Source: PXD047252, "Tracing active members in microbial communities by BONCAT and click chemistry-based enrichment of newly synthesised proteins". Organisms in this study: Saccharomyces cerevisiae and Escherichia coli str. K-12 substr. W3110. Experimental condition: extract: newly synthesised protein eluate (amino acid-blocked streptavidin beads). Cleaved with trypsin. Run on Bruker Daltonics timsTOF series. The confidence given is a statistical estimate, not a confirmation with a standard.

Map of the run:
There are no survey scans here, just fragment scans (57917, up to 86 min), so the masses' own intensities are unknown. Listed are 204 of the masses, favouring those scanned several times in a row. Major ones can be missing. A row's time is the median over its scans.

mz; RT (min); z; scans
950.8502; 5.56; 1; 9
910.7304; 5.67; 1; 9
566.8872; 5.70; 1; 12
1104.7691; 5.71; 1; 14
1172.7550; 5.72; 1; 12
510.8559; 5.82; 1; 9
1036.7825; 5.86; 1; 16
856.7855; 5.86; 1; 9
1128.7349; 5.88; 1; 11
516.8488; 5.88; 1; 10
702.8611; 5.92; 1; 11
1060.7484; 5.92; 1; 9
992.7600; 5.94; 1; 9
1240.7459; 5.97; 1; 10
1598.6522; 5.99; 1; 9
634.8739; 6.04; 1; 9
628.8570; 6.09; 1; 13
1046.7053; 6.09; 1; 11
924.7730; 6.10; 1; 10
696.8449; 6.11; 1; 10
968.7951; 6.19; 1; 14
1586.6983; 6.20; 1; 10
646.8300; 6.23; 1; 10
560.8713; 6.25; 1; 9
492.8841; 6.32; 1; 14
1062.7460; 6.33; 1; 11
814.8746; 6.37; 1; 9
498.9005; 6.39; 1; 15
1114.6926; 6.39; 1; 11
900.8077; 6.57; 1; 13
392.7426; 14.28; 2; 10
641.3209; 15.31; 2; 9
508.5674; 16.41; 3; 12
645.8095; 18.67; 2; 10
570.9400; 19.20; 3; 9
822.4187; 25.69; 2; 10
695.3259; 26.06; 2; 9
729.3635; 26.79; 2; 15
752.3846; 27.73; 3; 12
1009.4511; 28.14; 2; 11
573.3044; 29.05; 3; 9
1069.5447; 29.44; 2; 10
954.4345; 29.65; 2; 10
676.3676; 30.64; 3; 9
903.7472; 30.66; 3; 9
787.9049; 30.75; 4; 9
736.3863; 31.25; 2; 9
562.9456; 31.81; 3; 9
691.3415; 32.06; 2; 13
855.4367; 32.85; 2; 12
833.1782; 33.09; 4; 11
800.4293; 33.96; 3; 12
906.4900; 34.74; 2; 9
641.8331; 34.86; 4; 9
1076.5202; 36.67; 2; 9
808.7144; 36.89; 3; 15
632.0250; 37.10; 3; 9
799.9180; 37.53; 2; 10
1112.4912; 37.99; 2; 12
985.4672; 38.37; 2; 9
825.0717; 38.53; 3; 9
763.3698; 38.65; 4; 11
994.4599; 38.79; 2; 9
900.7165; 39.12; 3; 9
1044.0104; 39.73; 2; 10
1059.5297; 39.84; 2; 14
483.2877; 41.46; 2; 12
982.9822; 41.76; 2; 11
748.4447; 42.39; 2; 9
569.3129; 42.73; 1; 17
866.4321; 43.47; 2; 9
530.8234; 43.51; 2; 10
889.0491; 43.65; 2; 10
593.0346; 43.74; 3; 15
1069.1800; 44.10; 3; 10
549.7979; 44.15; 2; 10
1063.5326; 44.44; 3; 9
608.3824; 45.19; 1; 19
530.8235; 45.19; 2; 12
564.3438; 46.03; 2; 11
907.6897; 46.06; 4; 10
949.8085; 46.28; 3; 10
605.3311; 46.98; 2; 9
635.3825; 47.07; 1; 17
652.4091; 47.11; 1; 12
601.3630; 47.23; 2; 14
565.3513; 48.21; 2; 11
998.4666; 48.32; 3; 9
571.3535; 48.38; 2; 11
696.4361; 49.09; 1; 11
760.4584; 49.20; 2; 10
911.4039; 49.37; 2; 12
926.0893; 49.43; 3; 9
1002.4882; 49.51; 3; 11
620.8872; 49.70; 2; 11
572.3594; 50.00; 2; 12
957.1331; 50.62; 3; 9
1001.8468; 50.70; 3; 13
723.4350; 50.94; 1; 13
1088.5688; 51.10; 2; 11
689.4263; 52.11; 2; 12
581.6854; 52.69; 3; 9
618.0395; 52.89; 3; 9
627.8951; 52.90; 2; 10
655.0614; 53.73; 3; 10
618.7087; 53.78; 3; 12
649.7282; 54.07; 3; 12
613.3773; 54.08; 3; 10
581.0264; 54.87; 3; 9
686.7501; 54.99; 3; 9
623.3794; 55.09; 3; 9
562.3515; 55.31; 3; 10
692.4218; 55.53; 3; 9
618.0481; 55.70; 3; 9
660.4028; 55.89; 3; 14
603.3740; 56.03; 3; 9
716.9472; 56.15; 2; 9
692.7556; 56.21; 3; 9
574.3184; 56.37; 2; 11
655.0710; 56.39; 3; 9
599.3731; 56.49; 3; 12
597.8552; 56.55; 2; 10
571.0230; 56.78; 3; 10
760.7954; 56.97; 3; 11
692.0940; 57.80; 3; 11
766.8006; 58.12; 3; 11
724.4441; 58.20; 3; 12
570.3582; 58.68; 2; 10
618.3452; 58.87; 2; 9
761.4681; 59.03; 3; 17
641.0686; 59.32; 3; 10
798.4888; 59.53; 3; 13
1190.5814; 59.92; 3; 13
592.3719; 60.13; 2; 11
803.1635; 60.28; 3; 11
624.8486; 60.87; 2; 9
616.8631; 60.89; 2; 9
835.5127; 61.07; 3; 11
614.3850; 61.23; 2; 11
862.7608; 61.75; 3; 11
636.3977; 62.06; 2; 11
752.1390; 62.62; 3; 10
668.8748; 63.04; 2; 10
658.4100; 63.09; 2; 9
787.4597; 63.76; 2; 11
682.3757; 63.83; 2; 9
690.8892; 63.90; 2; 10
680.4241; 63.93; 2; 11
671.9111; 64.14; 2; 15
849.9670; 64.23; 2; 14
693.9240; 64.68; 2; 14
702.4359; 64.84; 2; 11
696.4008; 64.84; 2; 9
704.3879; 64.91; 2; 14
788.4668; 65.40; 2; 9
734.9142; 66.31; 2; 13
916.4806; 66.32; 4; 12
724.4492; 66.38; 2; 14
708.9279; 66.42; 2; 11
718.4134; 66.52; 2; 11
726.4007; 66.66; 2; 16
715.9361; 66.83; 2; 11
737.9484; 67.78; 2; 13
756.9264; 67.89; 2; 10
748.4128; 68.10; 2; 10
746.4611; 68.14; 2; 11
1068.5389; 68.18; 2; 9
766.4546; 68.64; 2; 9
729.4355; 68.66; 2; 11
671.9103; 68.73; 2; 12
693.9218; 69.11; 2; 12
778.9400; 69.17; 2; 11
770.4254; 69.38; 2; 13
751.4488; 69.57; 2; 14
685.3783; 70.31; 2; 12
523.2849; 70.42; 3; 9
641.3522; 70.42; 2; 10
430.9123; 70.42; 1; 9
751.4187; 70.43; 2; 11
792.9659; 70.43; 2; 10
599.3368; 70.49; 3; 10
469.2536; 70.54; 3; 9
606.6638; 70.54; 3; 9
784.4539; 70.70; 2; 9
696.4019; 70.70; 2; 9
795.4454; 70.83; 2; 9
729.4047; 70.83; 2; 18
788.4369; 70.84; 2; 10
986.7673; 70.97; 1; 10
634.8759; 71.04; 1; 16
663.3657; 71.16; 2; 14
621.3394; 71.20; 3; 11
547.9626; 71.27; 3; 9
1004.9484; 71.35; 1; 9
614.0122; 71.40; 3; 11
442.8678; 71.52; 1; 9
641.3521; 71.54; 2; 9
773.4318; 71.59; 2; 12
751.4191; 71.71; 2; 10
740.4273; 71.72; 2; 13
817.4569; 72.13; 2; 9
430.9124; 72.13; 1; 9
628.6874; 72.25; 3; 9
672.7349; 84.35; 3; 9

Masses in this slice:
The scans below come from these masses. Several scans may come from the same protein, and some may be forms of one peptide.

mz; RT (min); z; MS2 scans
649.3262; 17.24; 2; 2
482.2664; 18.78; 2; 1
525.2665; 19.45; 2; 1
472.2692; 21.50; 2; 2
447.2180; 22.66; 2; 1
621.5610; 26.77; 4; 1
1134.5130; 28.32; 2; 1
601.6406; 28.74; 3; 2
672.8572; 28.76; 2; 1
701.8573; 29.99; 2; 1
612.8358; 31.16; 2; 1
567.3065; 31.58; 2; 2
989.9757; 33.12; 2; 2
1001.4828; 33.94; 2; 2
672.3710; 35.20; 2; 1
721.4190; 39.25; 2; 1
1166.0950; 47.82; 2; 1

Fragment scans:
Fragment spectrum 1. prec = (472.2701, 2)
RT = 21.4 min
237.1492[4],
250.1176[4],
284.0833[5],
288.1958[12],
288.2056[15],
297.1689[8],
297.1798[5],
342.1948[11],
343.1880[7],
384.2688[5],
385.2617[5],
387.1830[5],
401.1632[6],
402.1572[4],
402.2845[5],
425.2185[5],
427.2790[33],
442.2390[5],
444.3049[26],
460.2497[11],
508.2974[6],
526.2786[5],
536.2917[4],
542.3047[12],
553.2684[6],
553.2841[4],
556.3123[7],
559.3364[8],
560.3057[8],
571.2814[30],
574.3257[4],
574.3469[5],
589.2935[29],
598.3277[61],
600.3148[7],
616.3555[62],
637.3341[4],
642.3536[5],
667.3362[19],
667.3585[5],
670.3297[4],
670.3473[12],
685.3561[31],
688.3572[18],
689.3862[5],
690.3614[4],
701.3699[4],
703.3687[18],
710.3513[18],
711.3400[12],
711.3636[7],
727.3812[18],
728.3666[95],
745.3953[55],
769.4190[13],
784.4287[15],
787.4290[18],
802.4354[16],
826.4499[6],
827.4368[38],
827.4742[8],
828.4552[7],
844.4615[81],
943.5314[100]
Top hit: VVEGDLRR
Confidence: firm
Assigned peaks: 943.5314 is p | 728.3666 is y6-NH3 | 844.4615 is y7 | 616.3555 is y5 | 745.3953 is y6 | 827.4368 is y7-NH3 | 427.2790 is y3-NH3 | 444.3049 is y3 | 727.3812 is y6-H2O | 769.4190 is b7 | 542.3047 is y4-NH3 | 559.3364 is y4 | 826.4499 is y7-H2O | 442.2390 is internal-GDLR

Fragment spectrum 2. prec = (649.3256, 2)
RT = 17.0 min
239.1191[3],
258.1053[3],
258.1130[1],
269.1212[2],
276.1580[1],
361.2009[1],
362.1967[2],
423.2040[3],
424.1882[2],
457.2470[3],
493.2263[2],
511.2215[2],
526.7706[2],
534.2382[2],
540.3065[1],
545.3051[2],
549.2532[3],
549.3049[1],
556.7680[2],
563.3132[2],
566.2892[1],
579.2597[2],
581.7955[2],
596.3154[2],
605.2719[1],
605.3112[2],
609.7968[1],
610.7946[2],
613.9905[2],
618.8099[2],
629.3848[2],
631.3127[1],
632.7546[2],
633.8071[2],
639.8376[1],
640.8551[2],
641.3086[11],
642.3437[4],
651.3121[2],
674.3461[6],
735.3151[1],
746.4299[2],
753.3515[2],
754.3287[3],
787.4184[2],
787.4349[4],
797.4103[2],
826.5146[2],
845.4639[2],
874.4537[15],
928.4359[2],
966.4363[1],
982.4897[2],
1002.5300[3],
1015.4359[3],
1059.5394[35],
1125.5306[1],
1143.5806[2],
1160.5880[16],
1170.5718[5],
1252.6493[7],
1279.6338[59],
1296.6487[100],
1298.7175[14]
Top hit: HTGQSLEQIER
Confidence: firm
Assigned peaks: 1059.5394 is y9 | 1160.5880 is y10 | 874.4537 is y7 | 674.3461 is y5 | 787.4349 is y6 | 1002.5300 is y8 | 511.2215 is b5 | 1143.5806 is y10-NH3 | 424.1882 is b4 | 545.3051 is y4 | 753.3515 is b7

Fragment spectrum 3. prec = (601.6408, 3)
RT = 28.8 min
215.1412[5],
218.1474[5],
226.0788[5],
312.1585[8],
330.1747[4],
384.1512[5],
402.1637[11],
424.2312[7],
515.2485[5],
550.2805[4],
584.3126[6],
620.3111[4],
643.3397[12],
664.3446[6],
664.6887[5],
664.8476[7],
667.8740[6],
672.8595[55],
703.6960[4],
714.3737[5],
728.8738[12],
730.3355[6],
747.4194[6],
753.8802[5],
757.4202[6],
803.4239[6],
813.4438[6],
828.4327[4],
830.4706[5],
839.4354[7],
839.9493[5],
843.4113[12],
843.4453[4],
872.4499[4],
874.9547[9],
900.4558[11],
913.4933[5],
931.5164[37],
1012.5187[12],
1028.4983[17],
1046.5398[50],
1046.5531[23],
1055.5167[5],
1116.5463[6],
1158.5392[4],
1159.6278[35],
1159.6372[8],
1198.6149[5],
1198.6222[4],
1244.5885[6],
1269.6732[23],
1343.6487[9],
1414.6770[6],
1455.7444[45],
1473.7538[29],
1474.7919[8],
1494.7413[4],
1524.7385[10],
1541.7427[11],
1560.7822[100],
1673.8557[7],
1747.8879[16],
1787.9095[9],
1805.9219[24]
Top hit: ELSEGQIDTLRDEVAK
Confidence: firm
Assigned peaks: 1560.7822 is y14 | 672.8595 is y12^2 | 1455.7444 is y13-H2O | 931.5164 is y8 | 1159.6278 is y10 | 1473.7538 is y13 | 1269.6732 is y11-H2O | 1046.5531 is y9 | 728.8738 is y13-NH3^2 | 402.1637 is internal-SEGQ | 312.1585 is b3-H2O | 1673.8557 is y15 | 664.8476 is y12-NH3^2 13C | 664.3446 is y12-NH3^2 | 813.4438 is y7-NH3 | 218.1474 is y2 | 913.4933 is y8-H2O | 215.1412 is a2 | 830.4706 is y7 | 828.4327 is y15-H2O^2

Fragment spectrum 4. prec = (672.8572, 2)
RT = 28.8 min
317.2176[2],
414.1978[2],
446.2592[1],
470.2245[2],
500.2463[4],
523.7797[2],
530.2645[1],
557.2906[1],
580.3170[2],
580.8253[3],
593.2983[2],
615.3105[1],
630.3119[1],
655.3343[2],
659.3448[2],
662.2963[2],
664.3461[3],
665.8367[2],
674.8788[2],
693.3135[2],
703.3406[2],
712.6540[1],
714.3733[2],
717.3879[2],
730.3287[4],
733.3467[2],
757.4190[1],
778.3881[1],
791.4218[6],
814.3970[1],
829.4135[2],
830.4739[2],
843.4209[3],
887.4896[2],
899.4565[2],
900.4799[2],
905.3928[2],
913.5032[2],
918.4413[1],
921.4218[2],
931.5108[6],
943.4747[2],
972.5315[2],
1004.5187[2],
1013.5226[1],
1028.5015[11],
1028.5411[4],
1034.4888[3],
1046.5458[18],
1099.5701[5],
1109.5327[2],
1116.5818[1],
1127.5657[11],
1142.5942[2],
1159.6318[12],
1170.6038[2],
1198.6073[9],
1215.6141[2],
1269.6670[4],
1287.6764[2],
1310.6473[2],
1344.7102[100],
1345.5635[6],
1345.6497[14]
Relative to scan 3, the neutral mass is about 458.20 Da lighter. Shared peaks include scan 3's y7, y8, y9 and y10.
Top hit: GQIDTLRDEVAK
Confidence: firm
Assigned peaks: 1344.7102 is p | 1046.5458 is y9 | 1159.6318 is y10 | 1028.5015 is b9 | 1127.5657 is b10 | 1198.6073 is b11 | 931.5108 is y8 | 1099.5701 is a10 | 500.2463 is internal-RDEV | 1028.5411 is y9-H2O | 1269.6670 is y11-H2O | 664.3461 is p-NH3^2 | 1170.6038 is a11 | 717.3879 is y6 | 913.5032 is y8-H2O | 1287.6764 is y11 | 899.4565 is b8 | 580.3170 is y10^2 | 317.2176 is y3 | 523.7797 is y9^2 | 830.4739 is y7 | 1142.5942 is y10-NH3 | 414.1978 is b4 | 446.2592 is y4

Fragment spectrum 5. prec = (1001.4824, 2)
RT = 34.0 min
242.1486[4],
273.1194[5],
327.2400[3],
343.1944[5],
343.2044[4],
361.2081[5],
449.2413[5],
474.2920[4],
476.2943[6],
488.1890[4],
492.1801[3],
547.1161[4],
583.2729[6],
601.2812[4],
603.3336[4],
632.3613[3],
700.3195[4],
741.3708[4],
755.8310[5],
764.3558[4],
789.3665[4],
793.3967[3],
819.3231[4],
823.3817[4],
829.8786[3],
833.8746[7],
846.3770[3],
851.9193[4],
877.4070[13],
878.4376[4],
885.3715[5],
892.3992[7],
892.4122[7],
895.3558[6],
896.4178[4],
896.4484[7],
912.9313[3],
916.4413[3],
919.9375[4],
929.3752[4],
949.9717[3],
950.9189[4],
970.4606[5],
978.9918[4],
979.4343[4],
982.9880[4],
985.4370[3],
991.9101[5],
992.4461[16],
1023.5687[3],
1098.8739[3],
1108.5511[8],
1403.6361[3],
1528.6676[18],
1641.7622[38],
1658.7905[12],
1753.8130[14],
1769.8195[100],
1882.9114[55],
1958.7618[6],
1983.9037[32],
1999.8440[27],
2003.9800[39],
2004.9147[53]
Top hit: AEAESLYQSKYEELQIT
Confidence: firm
Assigned peaks: 1769.8195 is b15 | 1882.9114 is b16 | 1641.7622 is b14 | 1528.6676 is b13 | 892.3992 is b8 | 583.2729 is b6-H2O | 361.2081 is y3 | 343.1944 is y3-H2O | 755.8310 is b13-H2O^2 | 601.2812 is b6 | 474.2920 is y4 | 603.3336 is y5 | 700.3195 is b12^2 | 242.1486 is internal-LQ | 979.4343 is b9

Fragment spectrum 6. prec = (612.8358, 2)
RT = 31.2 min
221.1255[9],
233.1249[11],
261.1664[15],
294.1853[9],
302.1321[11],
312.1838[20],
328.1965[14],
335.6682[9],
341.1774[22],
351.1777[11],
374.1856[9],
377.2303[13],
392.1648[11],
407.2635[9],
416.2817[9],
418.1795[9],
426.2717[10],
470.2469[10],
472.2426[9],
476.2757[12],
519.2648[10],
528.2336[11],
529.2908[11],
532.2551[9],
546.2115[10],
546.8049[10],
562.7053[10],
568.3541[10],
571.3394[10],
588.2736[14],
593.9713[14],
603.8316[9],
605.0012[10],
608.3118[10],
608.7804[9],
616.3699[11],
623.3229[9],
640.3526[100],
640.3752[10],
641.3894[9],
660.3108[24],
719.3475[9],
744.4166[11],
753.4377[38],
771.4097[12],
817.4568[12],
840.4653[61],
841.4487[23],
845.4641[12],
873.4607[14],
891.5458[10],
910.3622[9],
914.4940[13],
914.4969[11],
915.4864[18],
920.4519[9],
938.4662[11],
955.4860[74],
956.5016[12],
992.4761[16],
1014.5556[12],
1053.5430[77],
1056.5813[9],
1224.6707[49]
Top hit: GLVDSILTHRN
Confidence: firm
Assigned peaks: 640.3526 is y5 | 955.4860 is y8 | 840.4653 is y7 | 1224.6707 is p | 753.4377 is y6 | 938.4662 is y8-NH3 | 302.1321 is internal-VDS | 519.2648 is y9-NH3^2 | 546.8049 is b10^2 | 472.2426 is b5 | 623.3229 is y5-NH3 | 603.8316 is p-H2O^2

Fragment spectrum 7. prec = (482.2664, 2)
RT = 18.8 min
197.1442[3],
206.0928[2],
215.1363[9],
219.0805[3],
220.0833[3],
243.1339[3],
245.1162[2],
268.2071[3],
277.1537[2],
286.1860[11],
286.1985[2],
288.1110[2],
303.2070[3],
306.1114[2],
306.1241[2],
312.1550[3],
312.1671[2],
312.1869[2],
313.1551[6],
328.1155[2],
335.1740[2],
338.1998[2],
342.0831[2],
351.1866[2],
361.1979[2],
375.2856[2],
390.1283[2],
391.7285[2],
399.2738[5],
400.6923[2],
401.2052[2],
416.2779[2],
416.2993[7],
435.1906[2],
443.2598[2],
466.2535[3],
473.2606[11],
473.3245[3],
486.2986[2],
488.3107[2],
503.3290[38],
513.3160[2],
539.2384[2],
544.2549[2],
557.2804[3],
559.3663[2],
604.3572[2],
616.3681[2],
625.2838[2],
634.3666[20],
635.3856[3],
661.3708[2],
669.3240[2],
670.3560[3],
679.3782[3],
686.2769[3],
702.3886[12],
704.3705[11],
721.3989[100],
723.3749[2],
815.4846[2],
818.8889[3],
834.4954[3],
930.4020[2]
Top hit: EISMSIKR
Confidence: firm
Assigned peaks: 721.3989 is y6 | 503.3290 is y4 | 634.3666 is y5 | 704.3705 is y6-NH3 | 473.2606 is p-H2O^2 | 286.1860 is y2-NH3 | 215.1363 is a2 | 416.2993 is y3 | 399.2738 is y3-NH3 | 312.1550 is b3-H2O | 834.4954 is y7 | 219.0805 is internal-SM | 243.1339 is b2 | 486.2986 is y4-NH3 | 616.3681 is y5-H2O | 306.1114 is internal-SMS | 361.1979 is y6^2

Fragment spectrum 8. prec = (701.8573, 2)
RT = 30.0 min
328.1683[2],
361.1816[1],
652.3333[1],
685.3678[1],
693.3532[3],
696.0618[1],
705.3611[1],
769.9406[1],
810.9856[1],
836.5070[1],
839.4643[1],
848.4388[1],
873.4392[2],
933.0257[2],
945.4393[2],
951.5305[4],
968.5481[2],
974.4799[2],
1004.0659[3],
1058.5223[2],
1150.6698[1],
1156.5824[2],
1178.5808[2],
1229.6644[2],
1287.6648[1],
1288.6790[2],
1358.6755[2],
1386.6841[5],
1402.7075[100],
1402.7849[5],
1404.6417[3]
Top hit: PMVIEQTSRGER
Confidence: fair
Assigned peaks: 1402.7075 is p | 693.3532 is p-NH3^2 | 328.1683 is b3 | 945.4393 is y8-NH3 | 1058.5223 is y9-NH3 | 1288.6790 is y11-H2O 13C | 1287.6648 is y11-H2O | 361.1816 is y3 | 705.3611 is y6

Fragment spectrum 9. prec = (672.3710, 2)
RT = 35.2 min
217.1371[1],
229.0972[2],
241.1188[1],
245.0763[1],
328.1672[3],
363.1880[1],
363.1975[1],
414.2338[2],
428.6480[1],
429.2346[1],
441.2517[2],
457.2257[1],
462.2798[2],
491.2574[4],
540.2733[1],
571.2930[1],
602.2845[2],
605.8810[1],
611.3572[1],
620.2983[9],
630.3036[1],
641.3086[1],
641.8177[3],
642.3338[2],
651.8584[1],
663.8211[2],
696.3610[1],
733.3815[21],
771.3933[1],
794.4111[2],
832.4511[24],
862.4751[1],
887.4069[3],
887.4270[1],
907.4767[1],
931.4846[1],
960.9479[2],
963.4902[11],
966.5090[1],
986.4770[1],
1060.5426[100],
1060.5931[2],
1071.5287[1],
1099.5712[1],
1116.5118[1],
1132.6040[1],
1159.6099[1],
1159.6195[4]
Top hit: ALVPMVIEQTSR
Confidence: firm
Assigned peaks: 1060.5426 is y9 | 832.4511 is y7 | 733.3815 is y6 | 963.4902 is y8 | 620.2983 is y5 | 491.2574 is y4 | 328.1672 is internal-VPM | 441.2517 is internal-LVPM | 602.2845 is y5-H2O | 611.3572 is b6 | 363.1975 is y3 | 1159.6099 is y10

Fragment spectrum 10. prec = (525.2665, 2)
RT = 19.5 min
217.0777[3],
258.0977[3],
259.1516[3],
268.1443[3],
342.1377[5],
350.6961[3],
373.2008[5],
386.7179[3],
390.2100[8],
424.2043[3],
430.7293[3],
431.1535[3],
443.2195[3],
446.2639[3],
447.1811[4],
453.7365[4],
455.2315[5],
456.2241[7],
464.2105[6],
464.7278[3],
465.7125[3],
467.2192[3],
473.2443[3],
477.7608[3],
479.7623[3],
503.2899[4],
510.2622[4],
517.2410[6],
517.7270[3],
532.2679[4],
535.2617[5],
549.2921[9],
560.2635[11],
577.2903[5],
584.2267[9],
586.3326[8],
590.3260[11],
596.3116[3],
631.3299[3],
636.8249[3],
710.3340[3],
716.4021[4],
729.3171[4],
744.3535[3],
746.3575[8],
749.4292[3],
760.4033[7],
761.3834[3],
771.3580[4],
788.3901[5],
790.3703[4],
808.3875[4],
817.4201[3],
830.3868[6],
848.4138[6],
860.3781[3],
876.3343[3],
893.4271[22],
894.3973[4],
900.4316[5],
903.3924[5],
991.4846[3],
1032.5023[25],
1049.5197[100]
Top hit: RFC(cam)LPNSR
Confidence: firm
Assigned peaks: 893.4271 is y7 | 560.2635 is b4-NH3 | 549.2921 is a4 | 586.3326 is y5 | 746.3575 is y6 | 456.2241 is y4-NH3 | 464.2105 is b3 | 577.2903 is b4 | 788.3901 is b6 | 455.2315 is y4-H2O | 771.3580 is b6-NH3 | 447.1811 is b3-NH3 | 473.2443 is y4

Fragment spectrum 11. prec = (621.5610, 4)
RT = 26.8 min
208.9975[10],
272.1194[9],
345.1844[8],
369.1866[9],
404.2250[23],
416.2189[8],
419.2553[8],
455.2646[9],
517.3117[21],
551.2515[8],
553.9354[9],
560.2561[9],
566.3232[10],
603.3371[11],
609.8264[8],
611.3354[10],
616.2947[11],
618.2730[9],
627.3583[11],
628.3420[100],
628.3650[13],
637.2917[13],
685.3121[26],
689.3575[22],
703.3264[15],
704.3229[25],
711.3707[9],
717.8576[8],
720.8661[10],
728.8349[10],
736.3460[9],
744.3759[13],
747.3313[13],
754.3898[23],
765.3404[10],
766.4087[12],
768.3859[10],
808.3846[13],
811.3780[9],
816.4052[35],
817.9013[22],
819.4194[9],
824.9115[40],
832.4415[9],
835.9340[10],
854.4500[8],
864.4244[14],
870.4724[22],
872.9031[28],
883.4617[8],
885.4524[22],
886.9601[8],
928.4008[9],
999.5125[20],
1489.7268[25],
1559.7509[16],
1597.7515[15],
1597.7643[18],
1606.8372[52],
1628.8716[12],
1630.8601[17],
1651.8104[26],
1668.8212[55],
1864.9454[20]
Top hit: unassigned

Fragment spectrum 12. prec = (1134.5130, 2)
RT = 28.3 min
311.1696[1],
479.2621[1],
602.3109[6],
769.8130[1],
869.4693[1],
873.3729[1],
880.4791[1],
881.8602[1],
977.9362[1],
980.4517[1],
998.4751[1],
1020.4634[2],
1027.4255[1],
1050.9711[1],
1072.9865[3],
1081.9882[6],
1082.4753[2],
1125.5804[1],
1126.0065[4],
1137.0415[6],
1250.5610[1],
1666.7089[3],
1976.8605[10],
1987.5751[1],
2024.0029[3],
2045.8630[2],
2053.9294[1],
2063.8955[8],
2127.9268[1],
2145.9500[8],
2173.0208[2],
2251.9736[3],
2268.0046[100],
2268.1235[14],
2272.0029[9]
Top hit: TLLEGEESRM(ox)SGEC(cam)APNVSVS
Confidence: good
Assigned peaks: 2268.0046 is p | 1976.8605 is b18 | 2145.9500 is b20-NH3 | 2063.8955 is b19 | 1081.9882 is b20^2 | 602.3109 is y6 | 1126.0065 is p-NH3^2 | 1666.7089 is b15 | 1072.9865 is b20-H2O^2 | 2045.8630 is b19-H2O | 311.1696 is internal-PNV | 873.3729 is b16-H2O^2 | 998.4751 is b9-NH3 | 1027.4255 is y19^2

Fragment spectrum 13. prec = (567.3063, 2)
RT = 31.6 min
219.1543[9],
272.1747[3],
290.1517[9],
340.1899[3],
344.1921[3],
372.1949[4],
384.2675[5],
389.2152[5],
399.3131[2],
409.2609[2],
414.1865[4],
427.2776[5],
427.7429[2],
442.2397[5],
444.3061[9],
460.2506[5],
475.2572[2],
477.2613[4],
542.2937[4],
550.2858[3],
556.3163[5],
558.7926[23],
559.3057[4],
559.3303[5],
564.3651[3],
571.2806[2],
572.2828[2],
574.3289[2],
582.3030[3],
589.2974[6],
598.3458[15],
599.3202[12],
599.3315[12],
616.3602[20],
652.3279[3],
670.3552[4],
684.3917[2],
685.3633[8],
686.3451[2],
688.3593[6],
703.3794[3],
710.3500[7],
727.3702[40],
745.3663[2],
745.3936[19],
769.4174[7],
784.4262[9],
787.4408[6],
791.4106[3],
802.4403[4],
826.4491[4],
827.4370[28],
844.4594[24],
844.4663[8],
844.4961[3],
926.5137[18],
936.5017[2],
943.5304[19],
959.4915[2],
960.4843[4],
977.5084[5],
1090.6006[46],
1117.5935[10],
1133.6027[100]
Compared with scan 1, this peptide measures about 190.07 Da heavier. The peaks in common include scan 1's y3, y4, y5, y6 and y7. Moved by the same mass: scan 1's b7 to 959.4915 (b8 here).
Top hit: (carb)-FVVEGDLRR
Confidence: good
Assigned peaks: 1133.6027 is p | 727.3702 is y6-H2O | 827.4370 is y7-NH3 | 558.7926 is p-NH3^2 | 616.3602 is y5 | 943.5304 is y8 | 745.3936 is y6 | 926.5137 is y8-NH3 | 598.3458 is y5-H2O | 599.3315 is y5-NH3 | 290.1517 is b2 | 444.3061 is y3 | 844.4663 is y7 | 442.2397 is internal-GDLR | 427.2776 is y3-NH3 | 559.3303 is y4 | 389.2152 is b3 | 826.4491 is y7-H2O | 542.2937 is y4-NH3 | 959.4915 is b8

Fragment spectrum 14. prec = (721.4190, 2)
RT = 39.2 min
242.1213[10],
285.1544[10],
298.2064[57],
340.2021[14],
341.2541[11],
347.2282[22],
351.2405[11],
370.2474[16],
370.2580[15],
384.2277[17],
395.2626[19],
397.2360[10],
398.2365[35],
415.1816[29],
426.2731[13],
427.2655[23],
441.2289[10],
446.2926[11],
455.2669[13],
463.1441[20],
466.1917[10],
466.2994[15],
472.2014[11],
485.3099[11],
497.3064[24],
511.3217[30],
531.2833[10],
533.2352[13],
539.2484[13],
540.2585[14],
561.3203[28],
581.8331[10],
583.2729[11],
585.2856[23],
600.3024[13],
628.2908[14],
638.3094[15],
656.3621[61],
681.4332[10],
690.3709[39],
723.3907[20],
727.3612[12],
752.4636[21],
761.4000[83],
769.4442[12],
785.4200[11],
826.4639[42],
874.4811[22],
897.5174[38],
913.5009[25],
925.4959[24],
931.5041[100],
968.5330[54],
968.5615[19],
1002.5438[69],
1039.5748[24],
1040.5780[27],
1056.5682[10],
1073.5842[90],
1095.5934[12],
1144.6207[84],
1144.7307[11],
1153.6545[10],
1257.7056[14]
Top hit: AILAAAGIAEDVKIS
Confidence: firm
Assigned peaks: 931.5041 is y9 | 1073.5842 is y11 | 1144.6207 is y12 | 761.4000 is y7 | 1002.5438 is y10 | 690.3709 is y6 | 511.3217 is b6 | 415.1816 is internal-AEDV | 561.3203 is y5 | 913.5009 is y9-H2O | 347.2282 is y3 | 874.4811 is y8 | 752.4636 is b9 | 1257.7056 is y13 | 1095.5934 is b12 | 341.2541 is internal-VKI | 351.2405 is b4-H2O | 446.2926 is y4 | 681.4332 is b8 | 1056.5682 is y11-NH3

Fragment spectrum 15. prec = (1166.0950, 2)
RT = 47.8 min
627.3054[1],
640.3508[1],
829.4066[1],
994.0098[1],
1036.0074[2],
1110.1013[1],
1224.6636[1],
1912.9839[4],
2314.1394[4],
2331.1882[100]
Top hit: FLSAPEAVEYGLVDSILTHRN
Confidence: tentative
Assigned peaks: 2331.1882 is p | 1912.9839 is y17 | 1036.0074 is y19^2 | 1224.6636 is y11 | 627.3054 is b6-H2O | 640.3508 is y5

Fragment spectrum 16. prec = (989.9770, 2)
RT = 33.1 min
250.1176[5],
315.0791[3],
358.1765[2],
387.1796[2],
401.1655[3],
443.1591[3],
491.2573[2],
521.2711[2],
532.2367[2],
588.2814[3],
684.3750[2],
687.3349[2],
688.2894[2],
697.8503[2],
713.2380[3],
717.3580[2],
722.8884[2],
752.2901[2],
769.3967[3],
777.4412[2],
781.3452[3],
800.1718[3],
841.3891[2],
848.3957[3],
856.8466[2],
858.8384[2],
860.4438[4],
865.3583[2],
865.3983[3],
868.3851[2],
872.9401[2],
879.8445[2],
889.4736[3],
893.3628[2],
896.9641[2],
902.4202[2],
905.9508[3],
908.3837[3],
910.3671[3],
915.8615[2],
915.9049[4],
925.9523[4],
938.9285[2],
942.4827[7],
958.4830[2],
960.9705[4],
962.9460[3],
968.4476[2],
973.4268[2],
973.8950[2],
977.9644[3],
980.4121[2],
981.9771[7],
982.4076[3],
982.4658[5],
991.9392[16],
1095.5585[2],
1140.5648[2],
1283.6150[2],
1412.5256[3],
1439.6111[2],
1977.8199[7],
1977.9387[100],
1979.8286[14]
Top hit: QTQISETNVILSM(ox)DNNR
Confidence: tentative
Assigned peaks: 925.9523 is y16^2 | 865.3983 is y7 | 902.4202 is b8 | 752.2901 is y6 | 687.3349 is b6 | 358.1765 is b3

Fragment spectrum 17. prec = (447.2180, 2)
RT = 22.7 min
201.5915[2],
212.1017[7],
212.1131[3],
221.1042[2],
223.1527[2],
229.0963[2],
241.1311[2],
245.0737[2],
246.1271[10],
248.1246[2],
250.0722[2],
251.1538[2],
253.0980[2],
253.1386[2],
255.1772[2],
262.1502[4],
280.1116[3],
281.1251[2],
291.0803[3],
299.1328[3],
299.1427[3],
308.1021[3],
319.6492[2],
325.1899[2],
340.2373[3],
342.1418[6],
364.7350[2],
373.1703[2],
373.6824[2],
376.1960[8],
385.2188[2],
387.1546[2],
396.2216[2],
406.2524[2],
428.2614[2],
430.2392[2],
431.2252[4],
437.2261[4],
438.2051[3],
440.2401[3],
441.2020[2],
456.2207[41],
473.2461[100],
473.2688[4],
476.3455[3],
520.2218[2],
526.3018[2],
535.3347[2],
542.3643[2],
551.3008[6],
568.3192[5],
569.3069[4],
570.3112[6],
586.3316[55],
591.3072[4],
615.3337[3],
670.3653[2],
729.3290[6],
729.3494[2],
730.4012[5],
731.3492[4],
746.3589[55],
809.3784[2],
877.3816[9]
Against scan 10, the neutral mass is about 156.10 Da lighter. Recurring here: scan 10's y4, y5 and y6.
Top hit: FC(cam)LPNSR
Confidence: firm
Assigned peaks: 473.2461 is y4 | 586.3316 is y5 | 746.3589 is y6 | 456.2207 is y4-NH3 | 376.1960 is y3 | 212.1017 is internal-PN | 729.3290 is y6-NH3 | 568.3192 is y5-H2O | 569.3069 is y5-NH3 | 262.1502 is y2 | 299.1328 is internal-PNS | 438.2051 is p-H2O^2 | 308.1021 is b2 | 280.1116 is a2 | 281.1251 is internal-PNS-H2O | 373.6824 is y6^2

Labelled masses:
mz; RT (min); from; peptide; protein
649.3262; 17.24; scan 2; HTGQSLEQIER; clpP
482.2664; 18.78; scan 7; EISMSIKR; rpsM
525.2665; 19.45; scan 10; RFC(cam)LPNSR; clpP
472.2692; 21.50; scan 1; VVEGDLRR; rpsM
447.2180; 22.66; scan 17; FC(cam)LPNSR; clpP
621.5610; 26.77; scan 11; unassigned; -
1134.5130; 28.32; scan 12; TLLEGEESRM(ox)SGEC(cam)APNVSVS; KRT1 of Homo sapiens (or a close relative), a contaminant
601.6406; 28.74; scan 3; ELSEGQIDTLRDEVAK; rpsM
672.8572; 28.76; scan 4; GQIDTLRDEVAK; rpsM
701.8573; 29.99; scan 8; PMVIEQTSRGER (uncertain); clpP, if the peptide is right
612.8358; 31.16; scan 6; GLVDSILTHRN; clpP
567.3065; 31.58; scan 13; (carb)-FVVEGDLRR; rpsM
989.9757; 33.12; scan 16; QTQISETNVILSM(ox)DNNR (only a guess); KRT1 of Homo sapiens (or a close relative), a contaminant, if the peptide is right
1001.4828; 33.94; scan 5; AEAESLYQSKYEELQIT; KRT1 of Homo sapiens (or a close relative), a contaminant
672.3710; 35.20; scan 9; ALVPMVIEQTSR; clpP
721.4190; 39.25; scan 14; AILAAAGIAEDVKIS; rpsM
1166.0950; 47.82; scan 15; FLSAPEAVEYGLVDSILTHRN (uncertain); clpP, if the peptide is right

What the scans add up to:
- Scans 1, 3, 4, 7, 13 and 14: 6 peptides of Small ribosomal subunit protein uS13 (rpsM, P0A7T1). These scans cover residues 32-79 of its 118 residues.
- Scans 2, 6, 9, 10 and 17: 5 peptides of ATP-dependent Clp protease proteolytic subunit (clpP, P0A6G9). These scans cover residues 15-26, 125-132, 170-180 and 197-207 of its 207 residues. Scans 8 and 15 may belong here too.
- Scans 5 and 12: 2 peptides of Keratin, type II cytoskeletal 1 (KRT1, P04264, Homo sapiens), a common contaminant. These scans cover residues 367-383 and 484-504 of its 644 residues. Scan 16 may belong here too.